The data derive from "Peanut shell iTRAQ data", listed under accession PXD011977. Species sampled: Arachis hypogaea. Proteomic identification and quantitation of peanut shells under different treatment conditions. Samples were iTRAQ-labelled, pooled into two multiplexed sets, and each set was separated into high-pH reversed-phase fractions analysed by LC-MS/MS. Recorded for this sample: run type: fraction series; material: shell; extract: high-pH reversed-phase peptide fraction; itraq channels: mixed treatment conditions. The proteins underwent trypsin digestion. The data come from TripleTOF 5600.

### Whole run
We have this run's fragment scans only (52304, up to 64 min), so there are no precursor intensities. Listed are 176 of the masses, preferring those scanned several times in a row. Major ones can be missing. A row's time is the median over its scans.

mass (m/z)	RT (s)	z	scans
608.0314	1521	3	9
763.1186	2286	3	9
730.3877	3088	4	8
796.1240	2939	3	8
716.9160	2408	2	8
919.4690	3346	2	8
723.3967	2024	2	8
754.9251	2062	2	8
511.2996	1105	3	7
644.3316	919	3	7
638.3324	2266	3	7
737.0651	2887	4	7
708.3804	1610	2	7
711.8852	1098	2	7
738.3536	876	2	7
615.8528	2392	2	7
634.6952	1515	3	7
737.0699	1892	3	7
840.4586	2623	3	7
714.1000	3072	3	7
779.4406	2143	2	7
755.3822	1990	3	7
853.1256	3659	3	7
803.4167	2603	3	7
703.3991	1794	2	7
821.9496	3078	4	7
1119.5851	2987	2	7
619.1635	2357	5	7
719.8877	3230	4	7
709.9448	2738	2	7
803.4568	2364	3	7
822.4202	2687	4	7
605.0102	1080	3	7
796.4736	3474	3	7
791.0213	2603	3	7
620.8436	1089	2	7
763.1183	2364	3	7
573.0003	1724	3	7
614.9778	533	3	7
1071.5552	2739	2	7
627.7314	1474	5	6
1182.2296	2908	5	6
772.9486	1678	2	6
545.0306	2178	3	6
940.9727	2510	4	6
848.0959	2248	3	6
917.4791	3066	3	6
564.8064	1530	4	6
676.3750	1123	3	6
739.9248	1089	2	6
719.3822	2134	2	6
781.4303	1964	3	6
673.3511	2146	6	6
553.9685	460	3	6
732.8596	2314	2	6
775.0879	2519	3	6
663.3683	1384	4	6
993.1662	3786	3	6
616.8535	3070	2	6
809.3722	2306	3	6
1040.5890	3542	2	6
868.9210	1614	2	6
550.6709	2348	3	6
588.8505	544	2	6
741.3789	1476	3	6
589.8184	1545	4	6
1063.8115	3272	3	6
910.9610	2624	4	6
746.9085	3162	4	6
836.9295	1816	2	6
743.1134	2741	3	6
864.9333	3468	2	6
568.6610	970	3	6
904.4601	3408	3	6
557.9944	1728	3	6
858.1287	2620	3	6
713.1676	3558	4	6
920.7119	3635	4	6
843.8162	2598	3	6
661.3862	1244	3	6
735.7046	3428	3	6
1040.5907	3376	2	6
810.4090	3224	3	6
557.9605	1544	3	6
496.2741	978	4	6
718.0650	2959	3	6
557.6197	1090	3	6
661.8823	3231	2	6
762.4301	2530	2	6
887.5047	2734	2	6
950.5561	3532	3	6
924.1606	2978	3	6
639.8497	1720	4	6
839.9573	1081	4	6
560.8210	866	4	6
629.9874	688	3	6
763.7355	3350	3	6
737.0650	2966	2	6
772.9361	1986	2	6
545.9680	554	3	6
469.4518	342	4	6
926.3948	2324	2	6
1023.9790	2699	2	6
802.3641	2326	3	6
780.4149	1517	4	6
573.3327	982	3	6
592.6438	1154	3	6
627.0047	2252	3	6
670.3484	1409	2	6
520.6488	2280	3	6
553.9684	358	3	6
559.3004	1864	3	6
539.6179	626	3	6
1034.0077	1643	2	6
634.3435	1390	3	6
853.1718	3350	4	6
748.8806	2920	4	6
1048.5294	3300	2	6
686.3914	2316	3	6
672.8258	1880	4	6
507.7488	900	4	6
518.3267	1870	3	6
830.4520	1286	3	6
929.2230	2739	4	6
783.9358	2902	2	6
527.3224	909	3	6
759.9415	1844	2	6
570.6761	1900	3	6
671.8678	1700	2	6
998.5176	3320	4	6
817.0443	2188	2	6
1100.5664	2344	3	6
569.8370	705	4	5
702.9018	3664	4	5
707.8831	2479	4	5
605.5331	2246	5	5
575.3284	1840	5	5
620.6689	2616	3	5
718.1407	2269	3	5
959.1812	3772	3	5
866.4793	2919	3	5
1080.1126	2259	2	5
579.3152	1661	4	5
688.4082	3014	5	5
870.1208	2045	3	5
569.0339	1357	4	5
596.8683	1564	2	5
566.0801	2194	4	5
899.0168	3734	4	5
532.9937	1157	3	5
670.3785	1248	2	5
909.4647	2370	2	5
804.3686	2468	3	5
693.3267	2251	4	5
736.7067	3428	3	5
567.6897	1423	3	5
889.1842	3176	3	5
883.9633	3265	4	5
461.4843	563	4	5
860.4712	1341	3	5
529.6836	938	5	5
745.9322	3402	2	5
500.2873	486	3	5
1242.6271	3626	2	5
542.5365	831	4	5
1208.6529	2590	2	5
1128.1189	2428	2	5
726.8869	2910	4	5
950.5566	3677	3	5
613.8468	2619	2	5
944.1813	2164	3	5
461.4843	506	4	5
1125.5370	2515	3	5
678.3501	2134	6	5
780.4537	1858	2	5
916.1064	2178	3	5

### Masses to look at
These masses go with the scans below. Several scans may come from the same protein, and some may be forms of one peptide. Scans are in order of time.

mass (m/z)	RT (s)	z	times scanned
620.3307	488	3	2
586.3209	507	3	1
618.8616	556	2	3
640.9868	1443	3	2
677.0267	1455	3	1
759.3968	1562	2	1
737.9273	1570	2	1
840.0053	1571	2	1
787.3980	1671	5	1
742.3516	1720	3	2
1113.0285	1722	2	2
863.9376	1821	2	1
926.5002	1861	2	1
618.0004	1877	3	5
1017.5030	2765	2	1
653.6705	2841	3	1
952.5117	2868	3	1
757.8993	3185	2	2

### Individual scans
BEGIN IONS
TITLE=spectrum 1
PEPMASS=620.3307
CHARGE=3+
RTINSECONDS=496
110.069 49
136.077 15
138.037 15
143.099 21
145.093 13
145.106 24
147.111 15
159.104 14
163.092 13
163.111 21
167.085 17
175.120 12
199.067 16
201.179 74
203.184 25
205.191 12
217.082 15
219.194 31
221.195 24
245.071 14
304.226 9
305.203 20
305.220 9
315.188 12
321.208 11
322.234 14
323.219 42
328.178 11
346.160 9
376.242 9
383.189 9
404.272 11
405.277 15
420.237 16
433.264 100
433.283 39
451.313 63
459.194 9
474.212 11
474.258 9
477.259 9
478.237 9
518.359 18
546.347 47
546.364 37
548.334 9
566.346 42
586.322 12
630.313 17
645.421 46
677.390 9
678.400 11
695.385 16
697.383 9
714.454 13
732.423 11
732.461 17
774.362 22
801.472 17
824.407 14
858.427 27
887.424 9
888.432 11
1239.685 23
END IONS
Likeliest peptide: (itraq8)-QIVSSTDEEDK(itraq8) [99%]
Peak labels: 433.264 b(1); 451.313 y(1); 546.347 b(2); 645.421 b(3); 566.346 y(2); 518.359 a(2); 732.461 b(4); 801.472 b(5)-H2O; 695.385 y(3); 405.277 a(1); 714.454 b(4)-H2O; 677.390 y(3)-H2O; 548.334 y(2)-H2O

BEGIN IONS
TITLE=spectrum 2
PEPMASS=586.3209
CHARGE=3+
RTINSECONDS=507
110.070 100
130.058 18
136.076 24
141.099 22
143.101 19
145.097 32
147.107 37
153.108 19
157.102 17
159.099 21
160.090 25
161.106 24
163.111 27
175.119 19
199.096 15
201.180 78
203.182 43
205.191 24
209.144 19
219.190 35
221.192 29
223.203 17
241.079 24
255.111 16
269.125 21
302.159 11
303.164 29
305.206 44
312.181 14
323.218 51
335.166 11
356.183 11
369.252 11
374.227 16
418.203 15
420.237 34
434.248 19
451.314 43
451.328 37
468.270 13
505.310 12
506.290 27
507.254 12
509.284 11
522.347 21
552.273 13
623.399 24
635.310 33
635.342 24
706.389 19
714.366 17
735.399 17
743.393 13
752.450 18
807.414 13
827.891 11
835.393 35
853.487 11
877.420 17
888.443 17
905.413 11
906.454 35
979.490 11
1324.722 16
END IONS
Likeliest peptide: (itraq8)-SNEAEAVETAK(itraq8) [90%]
Peak labels: 451.314 y(1); 906.454 b(6); 506.290 b(2); 635.342 b(3); 623.399 y(3); 522.347 y(2); 752.450 y(4); 888.443 b(6)-H2O

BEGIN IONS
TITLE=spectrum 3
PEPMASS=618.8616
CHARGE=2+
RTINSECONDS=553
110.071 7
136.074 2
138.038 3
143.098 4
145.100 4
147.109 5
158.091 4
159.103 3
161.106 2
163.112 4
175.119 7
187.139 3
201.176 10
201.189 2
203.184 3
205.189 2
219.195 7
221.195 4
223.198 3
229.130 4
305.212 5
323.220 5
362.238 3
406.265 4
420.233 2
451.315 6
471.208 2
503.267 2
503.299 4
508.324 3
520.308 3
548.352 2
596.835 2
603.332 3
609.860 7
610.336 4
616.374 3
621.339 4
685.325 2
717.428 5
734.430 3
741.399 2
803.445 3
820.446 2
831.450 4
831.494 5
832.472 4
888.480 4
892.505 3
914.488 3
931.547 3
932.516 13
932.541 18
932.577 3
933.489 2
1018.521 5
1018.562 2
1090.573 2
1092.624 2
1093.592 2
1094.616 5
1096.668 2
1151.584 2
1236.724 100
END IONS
Likeliest peptide: (itraq8)-TNTISAVAR [99%]
Peak labels: 1236.724 precursor; 609.860 precursor-H2O(2+); 175.119 y(1); 305.212 intact tag; 717.428 y(7); 503.299 y(5); 229.130 y(2)-NH3; 158.091 y(1)-NH3; 406.265 b(1); 621.339 b(3); 520.308 b(2); 892.505 b(6); 616.374 y(6); 603.332 b(3)-H2O; 803.445 b(5)-H2O; 734.430 b(4); 503.267 b(2)-NH3

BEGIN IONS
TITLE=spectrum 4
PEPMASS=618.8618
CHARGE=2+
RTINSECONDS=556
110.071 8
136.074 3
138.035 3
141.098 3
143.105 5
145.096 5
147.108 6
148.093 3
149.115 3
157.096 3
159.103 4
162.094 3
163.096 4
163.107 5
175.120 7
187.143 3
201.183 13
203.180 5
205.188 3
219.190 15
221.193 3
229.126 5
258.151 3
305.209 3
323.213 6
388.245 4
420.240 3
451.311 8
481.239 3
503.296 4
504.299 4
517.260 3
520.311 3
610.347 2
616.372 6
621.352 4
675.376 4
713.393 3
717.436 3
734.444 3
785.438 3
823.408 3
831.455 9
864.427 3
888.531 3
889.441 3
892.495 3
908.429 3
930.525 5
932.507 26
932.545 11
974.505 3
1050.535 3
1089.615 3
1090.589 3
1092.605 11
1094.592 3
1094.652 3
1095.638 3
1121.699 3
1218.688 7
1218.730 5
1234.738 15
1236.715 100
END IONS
The same precursor as scan 3 and at about the same time. Recurring here: that scan's b(2), b(3), b(4), b(6), y(1), y(5), y(6) and y(7).
Likeliest peptide: (itraq8)-TNTISAVAR [90%]
Peak labels: 831.455 y(8); 175.120 y(1); 616.372 y(6); 229.126 y(2)-NH3; 621.352 b(3); 503.296 y(5); 717.436 y(7); 734.444 b(4); 892.495 b(6); 520.311 b(2); 610.347 precursor-NH3(2+)

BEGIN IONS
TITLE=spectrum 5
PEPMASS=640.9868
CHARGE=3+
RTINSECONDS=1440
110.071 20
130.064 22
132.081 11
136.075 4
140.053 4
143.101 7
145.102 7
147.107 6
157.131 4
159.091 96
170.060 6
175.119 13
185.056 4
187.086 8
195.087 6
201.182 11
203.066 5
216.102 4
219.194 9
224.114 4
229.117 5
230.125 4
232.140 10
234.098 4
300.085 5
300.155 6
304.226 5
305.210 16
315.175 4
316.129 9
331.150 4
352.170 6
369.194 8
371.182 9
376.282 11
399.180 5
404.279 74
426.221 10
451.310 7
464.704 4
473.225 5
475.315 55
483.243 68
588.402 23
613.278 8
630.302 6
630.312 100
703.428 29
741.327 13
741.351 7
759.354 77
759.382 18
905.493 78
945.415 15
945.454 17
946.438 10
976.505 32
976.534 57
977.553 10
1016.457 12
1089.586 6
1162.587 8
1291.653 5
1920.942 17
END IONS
Likeliest peptide: (itraq8)-VALDSDAWEFGGHGR [99%]
Peak labels: 630.312 y(6); 159.091 immonium W; 905.493 b(6); 759.354 y(7); 404.279 b(1); 483.243 y(5); 976.534 b(7); 475.315 b(2); 703.428 b(4); 588.402 b(3); 110.071 immonium H; 1920.942 precursor; 305.210 intact tag; 945.415 y(8); 175.119 y(1); 1016.457 y(9); 376.282 a(1); 232.140 y(2); 426.221 y(4); 316.129 internal WE; 1162.587 b(8); 369.194 y(3); 613.278 y(6)-NH3; 741.351 y(7)-H2O; 300.155 internal ALD; 352.170 y(3)-NH3; 195.087 internal GH; 229.117 internal LD; 203.066 internal DS; 473.225 y(8)(2+); 399.180 internal FGGH; 1291.653 b(9); 185.056 internal DS-H2O; 464.704 y(8)-NH3(2+)

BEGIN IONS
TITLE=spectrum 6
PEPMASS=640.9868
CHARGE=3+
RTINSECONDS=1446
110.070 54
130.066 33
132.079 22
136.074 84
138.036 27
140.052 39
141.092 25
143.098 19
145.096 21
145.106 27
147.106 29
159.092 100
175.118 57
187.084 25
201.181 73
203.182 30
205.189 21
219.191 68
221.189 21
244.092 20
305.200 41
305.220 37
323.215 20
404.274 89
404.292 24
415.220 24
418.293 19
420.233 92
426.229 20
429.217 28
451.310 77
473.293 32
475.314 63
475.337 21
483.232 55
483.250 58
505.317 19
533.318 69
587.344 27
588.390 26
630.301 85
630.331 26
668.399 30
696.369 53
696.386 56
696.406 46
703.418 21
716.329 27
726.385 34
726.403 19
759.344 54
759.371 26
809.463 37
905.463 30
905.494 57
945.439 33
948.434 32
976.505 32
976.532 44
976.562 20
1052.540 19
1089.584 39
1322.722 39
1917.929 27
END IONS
Same precursor as scan 5 and at about the same time. Recurring here: scan 5's b(3), b(4), b(6), b(7), y(1), y(5), y(6) and y(7).
Likeliest peptide: (itraq8)-VALDSDAWEFGGHGR [99%]
Peak labels: 159.092 immonium W; 404.274 b(1); 630.301 y(6); 475.314 b(2); 483.250 y(5); 175.118 y(1); 905.494 b(6); 110.070 immonium H; 759.344 y(7); 976.532 b(7); 945.439 y(8); 588.390 b(3); 703.418 b(4)

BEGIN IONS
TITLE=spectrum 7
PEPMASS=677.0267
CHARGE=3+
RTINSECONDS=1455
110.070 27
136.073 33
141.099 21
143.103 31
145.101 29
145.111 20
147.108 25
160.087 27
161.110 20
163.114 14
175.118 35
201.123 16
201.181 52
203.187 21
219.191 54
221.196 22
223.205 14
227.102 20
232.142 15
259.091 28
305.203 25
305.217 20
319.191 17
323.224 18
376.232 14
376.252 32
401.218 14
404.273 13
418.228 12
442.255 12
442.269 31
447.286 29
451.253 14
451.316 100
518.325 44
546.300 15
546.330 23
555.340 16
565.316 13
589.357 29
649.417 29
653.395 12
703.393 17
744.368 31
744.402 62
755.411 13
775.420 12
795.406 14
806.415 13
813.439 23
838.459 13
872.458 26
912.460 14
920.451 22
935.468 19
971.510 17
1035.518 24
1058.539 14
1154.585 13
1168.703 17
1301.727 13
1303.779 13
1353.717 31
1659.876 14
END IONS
Likeliest peptide: (itraq8)-HLMN(deam)AVNSLPELTER [45%] / something unlisted [55%]
Peak labels: 175.118 y(1); 442.269 b(1); 110.070 immonium H; 872.458 b(5); 971.510 b(6); 1058.539 y(9); 401.218 b(4)(2+); 1154.585 b(8)-H2O

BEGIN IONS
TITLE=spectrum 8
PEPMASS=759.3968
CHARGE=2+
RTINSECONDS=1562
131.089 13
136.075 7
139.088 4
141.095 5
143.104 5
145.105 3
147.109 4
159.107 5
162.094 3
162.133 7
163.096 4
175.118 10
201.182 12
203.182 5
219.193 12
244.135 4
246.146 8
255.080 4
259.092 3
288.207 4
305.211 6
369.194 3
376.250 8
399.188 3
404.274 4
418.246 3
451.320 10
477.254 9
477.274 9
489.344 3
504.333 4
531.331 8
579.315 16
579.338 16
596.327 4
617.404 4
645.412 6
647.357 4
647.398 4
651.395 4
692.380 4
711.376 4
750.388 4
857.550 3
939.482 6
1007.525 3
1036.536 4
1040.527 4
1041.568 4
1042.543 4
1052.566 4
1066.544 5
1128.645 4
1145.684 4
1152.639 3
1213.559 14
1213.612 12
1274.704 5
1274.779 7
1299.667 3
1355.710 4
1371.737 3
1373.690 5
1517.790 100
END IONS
Likeliest peptide: (itraq8)-GDFSLDGAYLR [90%]
Peak labels: 1517.790 precursor; 579.315 y(5); 175.118 y(1); 477.254 b(2); 136.075 immonium Y; 939.482 b(6); 305.211 intact tag; 288.207 y(2); 596.327 a(3); 750.388 precursor-H2O(2+)

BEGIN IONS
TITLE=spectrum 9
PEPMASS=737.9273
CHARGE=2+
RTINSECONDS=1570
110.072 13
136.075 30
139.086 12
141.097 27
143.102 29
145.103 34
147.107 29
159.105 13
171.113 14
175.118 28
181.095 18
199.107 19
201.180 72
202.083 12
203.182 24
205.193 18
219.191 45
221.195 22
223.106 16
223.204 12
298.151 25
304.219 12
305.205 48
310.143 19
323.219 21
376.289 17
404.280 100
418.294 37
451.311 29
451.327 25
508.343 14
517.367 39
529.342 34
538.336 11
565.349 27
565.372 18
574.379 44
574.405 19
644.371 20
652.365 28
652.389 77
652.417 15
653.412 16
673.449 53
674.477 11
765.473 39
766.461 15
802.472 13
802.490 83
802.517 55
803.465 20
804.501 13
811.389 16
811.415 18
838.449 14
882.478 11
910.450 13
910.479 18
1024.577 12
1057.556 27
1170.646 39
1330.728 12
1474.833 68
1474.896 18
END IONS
Likeliest peptide: (itraq8)-LALNDDLAIGR [90%]
Peak labels: 1474.833 precursor; 418.294 b(1); 529.342 y(5); 175.118 y(1); 1057.556 y(10); 644.371 y(6)

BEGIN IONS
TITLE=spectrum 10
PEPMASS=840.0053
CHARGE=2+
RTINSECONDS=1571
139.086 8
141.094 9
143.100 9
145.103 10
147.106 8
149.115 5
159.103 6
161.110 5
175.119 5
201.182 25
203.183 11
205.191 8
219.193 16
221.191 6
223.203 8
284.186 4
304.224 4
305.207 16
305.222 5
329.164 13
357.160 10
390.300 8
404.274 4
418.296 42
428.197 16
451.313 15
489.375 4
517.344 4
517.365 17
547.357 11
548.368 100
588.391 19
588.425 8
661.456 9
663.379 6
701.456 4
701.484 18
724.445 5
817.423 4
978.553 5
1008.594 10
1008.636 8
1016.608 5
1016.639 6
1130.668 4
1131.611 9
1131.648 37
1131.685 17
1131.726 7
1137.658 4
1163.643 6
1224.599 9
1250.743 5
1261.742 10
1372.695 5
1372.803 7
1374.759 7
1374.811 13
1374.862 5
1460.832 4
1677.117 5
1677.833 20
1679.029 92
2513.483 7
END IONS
Likeliest peptide: (itraq8)-IVAISLDDPK(itraq8) [99%]
Peak labels: 548.368 y(2); 418.296 b(1); 1131.648 b(8); 588.391 b(3); 701.484 b(4); 517.365 b(2); 451.313 y(1); 1261.742 y(9); 390.300 a(1); 1016.639 b(7); 978.553 y(6); 489.375 a(2)

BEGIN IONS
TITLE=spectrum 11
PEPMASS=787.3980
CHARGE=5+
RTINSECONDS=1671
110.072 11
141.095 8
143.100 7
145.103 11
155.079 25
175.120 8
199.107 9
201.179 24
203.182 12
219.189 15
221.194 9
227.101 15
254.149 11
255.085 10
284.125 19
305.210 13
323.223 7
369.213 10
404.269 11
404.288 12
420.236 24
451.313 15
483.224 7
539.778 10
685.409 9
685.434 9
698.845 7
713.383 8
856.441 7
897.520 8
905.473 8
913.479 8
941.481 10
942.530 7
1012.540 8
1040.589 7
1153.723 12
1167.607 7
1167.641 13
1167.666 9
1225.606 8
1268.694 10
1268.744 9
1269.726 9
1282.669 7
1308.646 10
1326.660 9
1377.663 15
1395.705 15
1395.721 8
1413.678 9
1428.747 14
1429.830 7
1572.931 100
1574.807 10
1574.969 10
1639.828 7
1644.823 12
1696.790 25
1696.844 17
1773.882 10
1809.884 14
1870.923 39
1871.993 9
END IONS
Likeliest peptide: (itraq8)-VGHDIDHFTSPEGIPGVPETNFN(deam)N(deam)RPNSFK(itraq8) [40%] / (itraq8)-VGHDIDHFTSPEGIPGVPETNFN(deam)NRPN(deam)SFK(itraq8) [35%] / (itraq8)-VGHDIDHFTSPEGIPGVPETN(deam)FNN(deam)RPNSFK(itraq8) [10%] / (itraq8)-VGHDIDHFTSPEGIPGVPETN(deam)FNNRPN(deam)SFK(itraq8) [10%]
The doubt is over which residue is modified.
Peak labels (best match): 1870.923 y(13); 284.125 internal PEG; 1696.844 b(13); 451.313 y(1); 1395.705 b(10)-H2O; 1809.884 b(14); 1167.641 y(7); 305.210 intact tag; 404.288 b(1); 1644.823 y(11); 110.072 immonium H; 254.149 internal PGV; 1308.646 b(9)-H2O; 941.481 b(6); 1773.882 y(12); 539.778 b(7)(2+); 1326.660 b(9); 685.409 y(3); 905.473 b(14)(2+); 713.383 b(4); 1225.606 b(8); 1639.828 b(12); 1282.669 y(8)

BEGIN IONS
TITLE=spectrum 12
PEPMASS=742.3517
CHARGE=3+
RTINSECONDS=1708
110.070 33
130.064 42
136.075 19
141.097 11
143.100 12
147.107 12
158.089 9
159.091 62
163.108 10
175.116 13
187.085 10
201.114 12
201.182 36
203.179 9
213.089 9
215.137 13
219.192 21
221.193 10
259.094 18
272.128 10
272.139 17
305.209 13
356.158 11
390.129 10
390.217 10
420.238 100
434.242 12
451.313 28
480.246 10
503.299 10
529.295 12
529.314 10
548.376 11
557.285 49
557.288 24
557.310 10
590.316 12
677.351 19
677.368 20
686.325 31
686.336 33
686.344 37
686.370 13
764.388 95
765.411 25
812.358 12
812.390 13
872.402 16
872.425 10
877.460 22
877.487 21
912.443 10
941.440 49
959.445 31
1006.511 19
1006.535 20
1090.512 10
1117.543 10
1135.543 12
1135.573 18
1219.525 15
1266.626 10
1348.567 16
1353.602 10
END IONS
Likeliest peptide: (itraq8)-DHEWSMEEISSSLTNR [99%]
Peak labels: 420.238 b(1); 764.388 y(7); 159.091 immonium W; 941.440 b(5)-H2O; 686.344 b(3); 110.070 immonium H; 959.445 b(5); 557.288 b(2); 877.487 y(8); 1006.511 y(9); 677.351 y(6); 1135.573 y(10); 259.094 internal EE; 272.139 y(2)-NH3; 1348.567 b(8); 1219.525 b(7); 175.116 y(1); 215.137 internal LT; 529.295 a(2); 590.316 y(5); 1117.543 y(10)-H2O; 503.299 y(4); 390.217 y(3); 390.129 internal MEE; 872.425 b(4); 1090.512 b(6); 158.089 y(1)-NH3

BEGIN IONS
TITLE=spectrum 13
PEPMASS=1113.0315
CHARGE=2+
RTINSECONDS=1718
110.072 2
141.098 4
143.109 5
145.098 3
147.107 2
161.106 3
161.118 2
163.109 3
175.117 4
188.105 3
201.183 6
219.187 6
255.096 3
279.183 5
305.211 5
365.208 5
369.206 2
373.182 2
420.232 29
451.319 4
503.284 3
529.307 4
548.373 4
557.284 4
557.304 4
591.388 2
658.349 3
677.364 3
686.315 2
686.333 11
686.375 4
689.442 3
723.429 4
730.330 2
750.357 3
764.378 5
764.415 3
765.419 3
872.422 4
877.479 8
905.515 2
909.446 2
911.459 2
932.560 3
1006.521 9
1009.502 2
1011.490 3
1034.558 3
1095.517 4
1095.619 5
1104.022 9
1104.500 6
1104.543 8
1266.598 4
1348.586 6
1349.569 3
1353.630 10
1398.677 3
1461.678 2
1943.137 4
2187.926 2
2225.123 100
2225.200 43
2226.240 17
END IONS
The same neutral mass as scan 12, in a different charge state and at about the same time. Shared peaks include that scan's b(3), b(4), b(8), y(1), y(6), y(7), y(8) and y(9).
Likeliest peptide: (itraq8)-DHEWSMEEISSSLTNR [90%]
Peak labels: 420.232 b(1); 686.333 b(3); 1353.630 y(12); 1006.521 y(9); 1104.022 precursor-H2O(2+); 877.479 y(8); 1104.500 precursor-NH3(2+); 1348.586 b(8); 305.211 intact tag; 764.378 y(7); 872.422 b(4); 557.304 b(2); 1266.598 y(11); 529.307 a(2); 175.117 y(1); 503.284 y(4); 677.364 y(6); 658.349 a(3); 110.072 immonium H; 373.182 y(3)-NH3; 1461.678 b(9)

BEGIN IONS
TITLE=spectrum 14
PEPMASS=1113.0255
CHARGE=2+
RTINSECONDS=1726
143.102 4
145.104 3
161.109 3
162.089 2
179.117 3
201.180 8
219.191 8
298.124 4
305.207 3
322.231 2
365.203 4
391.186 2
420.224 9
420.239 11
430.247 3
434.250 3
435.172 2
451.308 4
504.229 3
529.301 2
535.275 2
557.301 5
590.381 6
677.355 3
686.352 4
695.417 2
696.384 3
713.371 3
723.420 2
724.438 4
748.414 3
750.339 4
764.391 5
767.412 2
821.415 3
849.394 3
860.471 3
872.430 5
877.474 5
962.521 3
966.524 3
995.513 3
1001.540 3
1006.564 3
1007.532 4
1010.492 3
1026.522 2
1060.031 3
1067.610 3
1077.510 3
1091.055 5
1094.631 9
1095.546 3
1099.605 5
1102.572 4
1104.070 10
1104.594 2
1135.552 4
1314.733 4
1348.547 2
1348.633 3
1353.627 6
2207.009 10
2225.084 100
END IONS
Same neutral mass as scan 12, in a different charge state and at about the same time. Shared peaks include scan 12's b(1), b(2), b(3), b(4), y(6), y(7), y(8) and y(10).
Likeliest peptide: (itraq8)-DHEWSMEEISSSLTNR [90%]
Peak labels: 420.239 b(1); 1353.627 y(12); 764.391 y(7); 877.474 y(8); 557.301 b(2); 872.430 b(4); 1135.552 y(10); 686.352 b(3); 677.355 y(6); 529.301 a(2)

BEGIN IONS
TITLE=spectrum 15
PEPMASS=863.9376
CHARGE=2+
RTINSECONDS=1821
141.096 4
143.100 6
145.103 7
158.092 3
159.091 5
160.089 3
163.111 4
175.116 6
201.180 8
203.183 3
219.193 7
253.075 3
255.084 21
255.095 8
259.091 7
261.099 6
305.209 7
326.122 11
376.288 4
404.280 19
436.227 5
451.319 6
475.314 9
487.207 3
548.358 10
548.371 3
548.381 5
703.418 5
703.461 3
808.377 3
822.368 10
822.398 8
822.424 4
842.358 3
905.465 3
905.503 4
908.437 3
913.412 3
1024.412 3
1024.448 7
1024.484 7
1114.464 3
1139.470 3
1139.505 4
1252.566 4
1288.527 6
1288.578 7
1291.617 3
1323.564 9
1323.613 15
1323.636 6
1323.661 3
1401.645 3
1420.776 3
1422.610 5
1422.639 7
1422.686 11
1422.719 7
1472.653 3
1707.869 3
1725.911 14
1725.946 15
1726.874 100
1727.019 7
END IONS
Likeliest peptide: (itraq8)-VALDSDAWEFGGR [99%]
Peak labels: 1726.874 precursor; 404.280 b(1); 1323.613 y(12); 475.314 b(2); 822.398 y(7); 305.209 intact tag; 1024.448 y(9); 175.116 y(1); 436.227 y(4); 703.418 b(4); 159.091 immonium W; 905.503 b(6); 376.288 a(1); 1252.566 y(11); 158.092 y(1)-NH3; 1139.470 y(10)

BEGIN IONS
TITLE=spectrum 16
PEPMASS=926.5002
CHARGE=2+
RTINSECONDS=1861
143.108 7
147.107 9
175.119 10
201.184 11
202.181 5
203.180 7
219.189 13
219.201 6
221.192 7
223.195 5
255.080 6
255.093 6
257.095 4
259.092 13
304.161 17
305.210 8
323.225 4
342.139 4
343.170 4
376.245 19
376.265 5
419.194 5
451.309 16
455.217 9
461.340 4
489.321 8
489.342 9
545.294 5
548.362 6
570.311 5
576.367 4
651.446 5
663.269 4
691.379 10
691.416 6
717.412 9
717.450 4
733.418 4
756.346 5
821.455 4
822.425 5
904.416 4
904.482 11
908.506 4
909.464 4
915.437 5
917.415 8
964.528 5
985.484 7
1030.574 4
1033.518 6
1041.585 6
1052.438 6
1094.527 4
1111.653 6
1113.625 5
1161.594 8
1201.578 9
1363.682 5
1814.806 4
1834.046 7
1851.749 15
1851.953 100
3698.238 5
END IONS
Likeliest peptide: (itraq8)-AISDMYSELSK(itraq8) [99%]
Peak labels: 376.245 b(1); 451.309 y(1); 1201.578 b(8); 489.342 b(2); 305.210 intact tag; 1161.594 y(7); 985.484 b(6); 548.362 a(3); 1363.682 y(9); 651.446 y(3); 822.425 b(5); 576.367 b(3); 1030.574 y(6); 461.340 a(2)

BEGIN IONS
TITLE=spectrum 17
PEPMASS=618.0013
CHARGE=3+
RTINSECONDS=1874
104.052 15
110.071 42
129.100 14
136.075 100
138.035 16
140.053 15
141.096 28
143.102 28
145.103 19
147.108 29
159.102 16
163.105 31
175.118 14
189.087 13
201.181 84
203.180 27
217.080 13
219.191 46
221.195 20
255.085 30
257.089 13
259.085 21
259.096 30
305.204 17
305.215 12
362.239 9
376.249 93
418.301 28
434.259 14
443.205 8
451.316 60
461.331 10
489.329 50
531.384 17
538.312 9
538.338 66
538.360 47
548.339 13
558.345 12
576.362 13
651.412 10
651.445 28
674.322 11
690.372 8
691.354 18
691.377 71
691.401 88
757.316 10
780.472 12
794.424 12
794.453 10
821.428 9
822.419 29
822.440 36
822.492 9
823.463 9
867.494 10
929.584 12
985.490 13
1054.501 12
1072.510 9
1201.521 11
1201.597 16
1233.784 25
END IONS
Same neutral mass as scan 16, in a different charge state and at about the same time. Shared peaks include that scan's b(1), b(3), b(5), b(6), y(1) and y(3).
Likeliest peptide: (itraq8)-AISDMYSELSK(itraq8) [99%]
Peak labels: 136.075 immonium Y; 376.249 b(1); 691.401 b(4); 451.316 y(1); 489.329 b(2); 538.360 y(2); 822.440 b(5); 651.445 y(3); 104.052 immonium M; 434.259 y(5)(2+); 576.362 b(3); 985.490 b(6); 780.472 y(4); 1054.501 b(7)-H2O; 558.345 b(3)-H2O; 867.494 y(5); 461.331 a(2); 1072.510 b(7)

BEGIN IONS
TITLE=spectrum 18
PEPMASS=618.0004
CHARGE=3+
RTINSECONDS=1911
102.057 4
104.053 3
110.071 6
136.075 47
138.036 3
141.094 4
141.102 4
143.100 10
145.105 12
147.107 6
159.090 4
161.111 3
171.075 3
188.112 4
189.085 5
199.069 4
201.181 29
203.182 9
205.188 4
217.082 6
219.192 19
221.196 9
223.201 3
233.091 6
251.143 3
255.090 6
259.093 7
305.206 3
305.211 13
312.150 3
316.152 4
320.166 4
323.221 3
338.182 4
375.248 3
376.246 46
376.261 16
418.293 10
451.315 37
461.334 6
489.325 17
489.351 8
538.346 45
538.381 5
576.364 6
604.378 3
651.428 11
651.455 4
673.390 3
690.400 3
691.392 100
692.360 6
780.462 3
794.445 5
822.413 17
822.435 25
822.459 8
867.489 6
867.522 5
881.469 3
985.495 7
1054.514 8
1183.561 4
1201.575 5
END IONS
The same precursor as scan 17. Shared peaks include scan 17's b(1), b(2), b(3), b(4), b(5), b(6), y(1) and y(4).
Likeliest peptide: (itraq8)-AISDMYSELSK(itraq8) [99%]
Peak labels: 691.392 b(4); 136.075 immonium Y; 376.246 b(1); 538.346 y(2); 451.315 y(1); 822.435 b(5); 489.325 b(2); 305.211 intact tag; 651.428 y(3); 1054.514 b(7)-H2O; 985.495 b(6); 217.082 internal SE; 576.364 b(3); 461.334 a(2); 867.522 y(5); 189.085 internal SE-CO; 1201.575 b(8); 199.069 internal SE-H2O; 1183.561 b(8)-H2O; 104.053 immonium M; 673.390 b(4)-H2O; 780.462 y(4)

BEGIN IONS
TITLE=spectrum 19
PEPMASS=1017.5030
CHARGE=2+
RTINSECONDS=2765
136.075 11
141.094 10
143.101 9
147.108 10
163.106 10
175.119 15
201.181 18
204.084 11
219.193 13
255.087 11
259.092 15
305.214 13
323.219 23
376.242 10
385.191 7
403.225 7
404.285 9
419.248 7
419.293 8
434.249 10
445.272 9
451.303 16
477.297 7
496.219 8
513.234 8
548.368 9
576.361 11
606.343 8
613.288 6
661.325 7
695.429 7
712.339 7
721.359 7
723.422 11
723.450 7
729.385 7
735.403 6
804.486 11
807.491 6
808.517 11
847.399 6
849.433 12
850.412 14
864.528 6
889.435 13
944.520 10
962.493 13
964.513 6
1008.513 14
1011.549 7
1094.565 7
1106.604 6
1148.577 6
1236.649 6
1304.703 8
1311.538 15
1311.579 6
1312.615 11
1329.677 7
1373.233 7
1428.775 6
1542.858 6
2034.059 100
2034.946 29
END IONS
Likeliest peptide: no confident match

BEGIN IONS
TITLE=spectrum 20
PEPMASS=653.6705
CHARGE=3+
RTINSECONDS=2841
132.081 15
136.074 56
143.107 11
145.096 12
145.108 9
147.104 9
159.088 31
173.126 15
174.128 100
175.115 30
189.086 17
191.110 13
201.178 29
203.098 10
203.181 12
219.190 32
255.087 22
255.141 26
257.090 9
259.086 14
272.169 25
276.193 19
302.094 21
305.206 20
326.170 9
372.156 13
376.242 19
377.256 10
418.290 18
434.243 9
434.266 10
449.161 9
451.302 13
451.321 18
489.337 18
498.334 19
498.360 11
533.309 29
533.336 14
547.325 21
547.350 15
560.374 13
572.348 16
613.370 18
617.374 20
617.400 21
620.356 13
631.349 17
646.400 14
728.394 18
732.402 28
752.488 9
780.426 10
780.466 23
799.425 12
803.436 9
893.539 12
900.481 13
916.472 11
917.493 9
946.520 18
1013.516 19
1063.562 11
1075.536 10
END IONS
Likeliest peptide: (itraq8)-IN(deam)SYTEFADN(deam)ILPR [95%]
Peak labels: 136.074 immonium Y; 175.115 y(1); 255.141 y(2)-NH3; 272.169 y(2); 302.094 internal ADN(deam); 498.334 y(4); 1013.516 b(6); 728.394 y(6); 418.290 b(1); 613.370 y(5); 620.356 b(3); 799.425 y(7); 1075.536 y(9); 449.161 internal FADN(deam)

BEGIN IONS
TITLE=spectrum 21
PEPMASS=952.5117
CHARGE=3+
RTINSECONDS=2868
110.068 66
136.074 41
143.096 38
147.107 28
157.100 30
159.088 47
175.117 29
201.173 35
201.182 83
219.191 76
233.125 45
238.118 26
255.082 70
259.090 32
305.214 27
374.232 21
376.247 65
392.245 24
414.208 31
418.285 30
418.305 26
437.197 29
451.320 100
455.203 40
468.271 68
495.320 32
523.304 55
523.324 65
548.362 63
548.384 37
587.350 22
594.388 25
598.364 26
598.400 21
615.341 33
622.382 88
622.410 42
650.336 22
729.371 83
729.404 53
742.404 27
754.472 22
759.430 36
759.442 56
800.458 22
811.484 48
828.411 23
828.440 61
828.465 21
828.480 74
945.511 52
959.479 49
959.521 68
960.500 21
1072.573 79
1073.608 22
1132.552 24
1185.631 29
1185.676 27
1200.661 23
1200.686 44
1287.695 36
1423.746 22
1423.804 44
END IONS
Likeliest peptide: (itraq8)-YFNVMILGPTQSPYEGGVFK(itraq8) [99%]
Peak labels: 451.320 y(1); 1072.573 b(6); 468.271 b(1); 959.479 b(5); 811.484 y(5); 136.074 immonium Y; 1287.695 y(9); 615.341 b(2); 1185.631 y(19)-H2O(2+); 1185.676 b(7); 1200.661 y(8); 587.350 a(2); 754.472 y(4); 800.458 a(4); 1423.746 b(10)-NH3; 828.465 b(4)

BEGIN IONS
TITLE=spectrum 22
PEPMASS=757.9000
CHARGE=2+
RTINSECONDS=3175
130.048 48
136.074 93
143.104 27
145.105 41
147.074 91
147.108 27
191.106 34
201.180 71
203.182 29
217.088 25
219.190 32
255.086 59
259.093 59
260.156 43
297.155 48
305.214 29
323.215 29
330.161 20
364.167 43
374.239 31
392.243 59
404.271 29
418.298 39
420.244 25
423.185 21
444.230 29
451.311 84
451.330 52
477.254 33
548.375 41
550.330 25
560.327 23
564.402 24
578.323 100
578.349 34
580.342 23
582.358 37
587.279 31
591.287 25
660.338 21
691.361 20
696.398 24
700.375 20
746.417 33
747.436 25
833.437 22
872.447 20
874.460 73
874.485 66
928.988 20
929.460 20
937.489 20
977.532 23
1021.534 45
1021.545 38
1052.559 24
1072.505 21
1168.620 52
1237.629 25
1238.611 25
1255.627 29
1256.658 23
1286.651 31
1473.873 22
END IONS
Likeliest peptide: (itraq8)-SWPAQFFSLQ [99%]
Peak labels: 578.323 b(2); 147.074 y(1); 874.485 b(5); 392.243 b(1); 1168.620 b(7); 297.155 internal PAQ; 130.048 y(1)-NH3; 260.156 y(2); 1021.545 b(6); 746.417 b(4); 305.214 intact tag; 1255.627 b(8); 1237.629 b(8)-H2O; 1238.611 b(8)-NH3; 550.330 a(2); 330.161 y(3)-NH3; 937.489 y(8)

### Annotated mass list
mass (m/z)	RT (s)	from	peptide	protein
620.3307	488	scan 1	(itraq8)-QIVSSTDEEDK(itraq8)	1,4-alpha-glucan-branching enzyme 1, chloroplastic/amyloplastic (A0A445CD40)
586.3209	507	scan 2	(itraq8)-SNEAEAVETAK(itraq8)	E2 ubiquitin-conjugating enzyme (Q45W77)
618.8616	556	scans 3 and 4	(itraq8)-TNTISAVAR	asparagine--tRNA ligase (A0A444YZE4)
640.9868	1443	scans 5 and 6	(itraq8)-VALDSDAWEFGGHGR	1,4-alpha-glucan-branching enzyme 1, chloroplastic/amyloplastic (A0A445CD40)
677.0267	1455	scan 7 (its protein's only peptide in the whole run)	(itraq8)-HLMN(deam)AVNSLPELTER (only a guess)	SEC1 family transport protein SLY1 (A0A444ZT86), if the peptide is right (rests on one peptide)
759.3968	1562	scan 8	(itraq8)-GDFSLDGAYLR	asparagine--tRNA ligase (A0A444YZE4)
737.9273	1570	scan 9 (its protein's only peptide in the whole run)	(itraq8)-LALNDDLAIGR	MHD domain-containing protein (A0A445CGF4) (rests on one peptide)
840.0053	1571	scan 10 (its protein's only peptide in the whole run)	(itraq8)-IVAISLDDPK(itraq8)	inorganic diphosphatase (A0A445E8D9) (rests on one peptide)
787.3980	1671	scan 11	(itraq8)-VGHDIDHFTSPEGIPGVPETNFN(deam)N(deam)RPNSFK(itraq8) (site uncertain)	1,4-alpha-glucan-branching enzyme 1, chloroplastic/amyloplastic (A0A445CD40)
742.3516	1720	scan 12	(itraq8)-DHEWSMEEISSSLTNR	1,4-alpha-glucan-branching enzyme 1, chloroplastic/amyloplastic (A0A445CD40)
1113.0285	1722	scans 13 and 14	(itraq8)-DHEWSMEEISSSLTNR	1,4-alpha-glucan-branching enzyme 1, chloroplastic/amyloplastic (A0A445CD40)
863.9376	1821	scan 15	(itraq8)-VALDSDAWEFGGR	a variant or close relative of 1,4-alpha-glucan-branching enzyme 1, chloroplastic/amyloplastic (A0A445CD40)
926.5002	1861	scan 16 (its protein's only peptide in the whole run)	(itraq8)-AISDMYSELSK(itraq8)	Long-chain-fatty-acid--CoA ligase (A0A444Z7I1) (rests on one peptide)
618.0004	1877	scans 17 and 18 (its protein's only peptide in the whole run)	(itraq8)-AISDMYSELSK(itraq8)	Long-chain-fatty-acid--CoA ligase (A0A444Z7I1) (rests on one peptide)
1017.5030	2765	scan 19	unknown	-
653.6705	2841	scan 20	(itraq8)-IN(deam)SYTEFADN(deam)ILPR	a variant or close relative of 1,4-alpha-glucan-branching enzyme 1, chloroplastic/amyloplastic (A0A445CD40)
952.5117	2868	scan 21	(itraq8)-YFNVMILGPTQSPYEGGVFK(itraq8)	E2 ubiquitin-conjugating enzyme (Q45W77)
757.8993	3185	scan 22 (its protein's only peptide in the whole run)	(itraq8)-SWPAQFFSLQ	Uncharacterized protein (A0A444XA61) (rests on one peptide)

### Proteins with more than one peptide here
- Scans 1, 5, 6, 11, 12, 13, 14, 15 and 20: 6 peptides of 1,4-alpha-glucan-branching enzyme 1, chloroplastic/amyloplastic (Ahy_A07g034846, A0A445CD40) or of its close relatives.
- Scans 2 and 21: 2 peptides of E2 ubiquitin-conjugating enzyme (Ahy_A03g014773, Q45W77). These scans cover residues 36-55 and 133-143 of its 153 residues.
- Scans 3, 4 and 8: 2 peptides of asparagine--tRNA ligase (Ahy_B05g074639, A0A444YZE4). These scans cover residues 196-204 and 857-867 of its 1074 residues.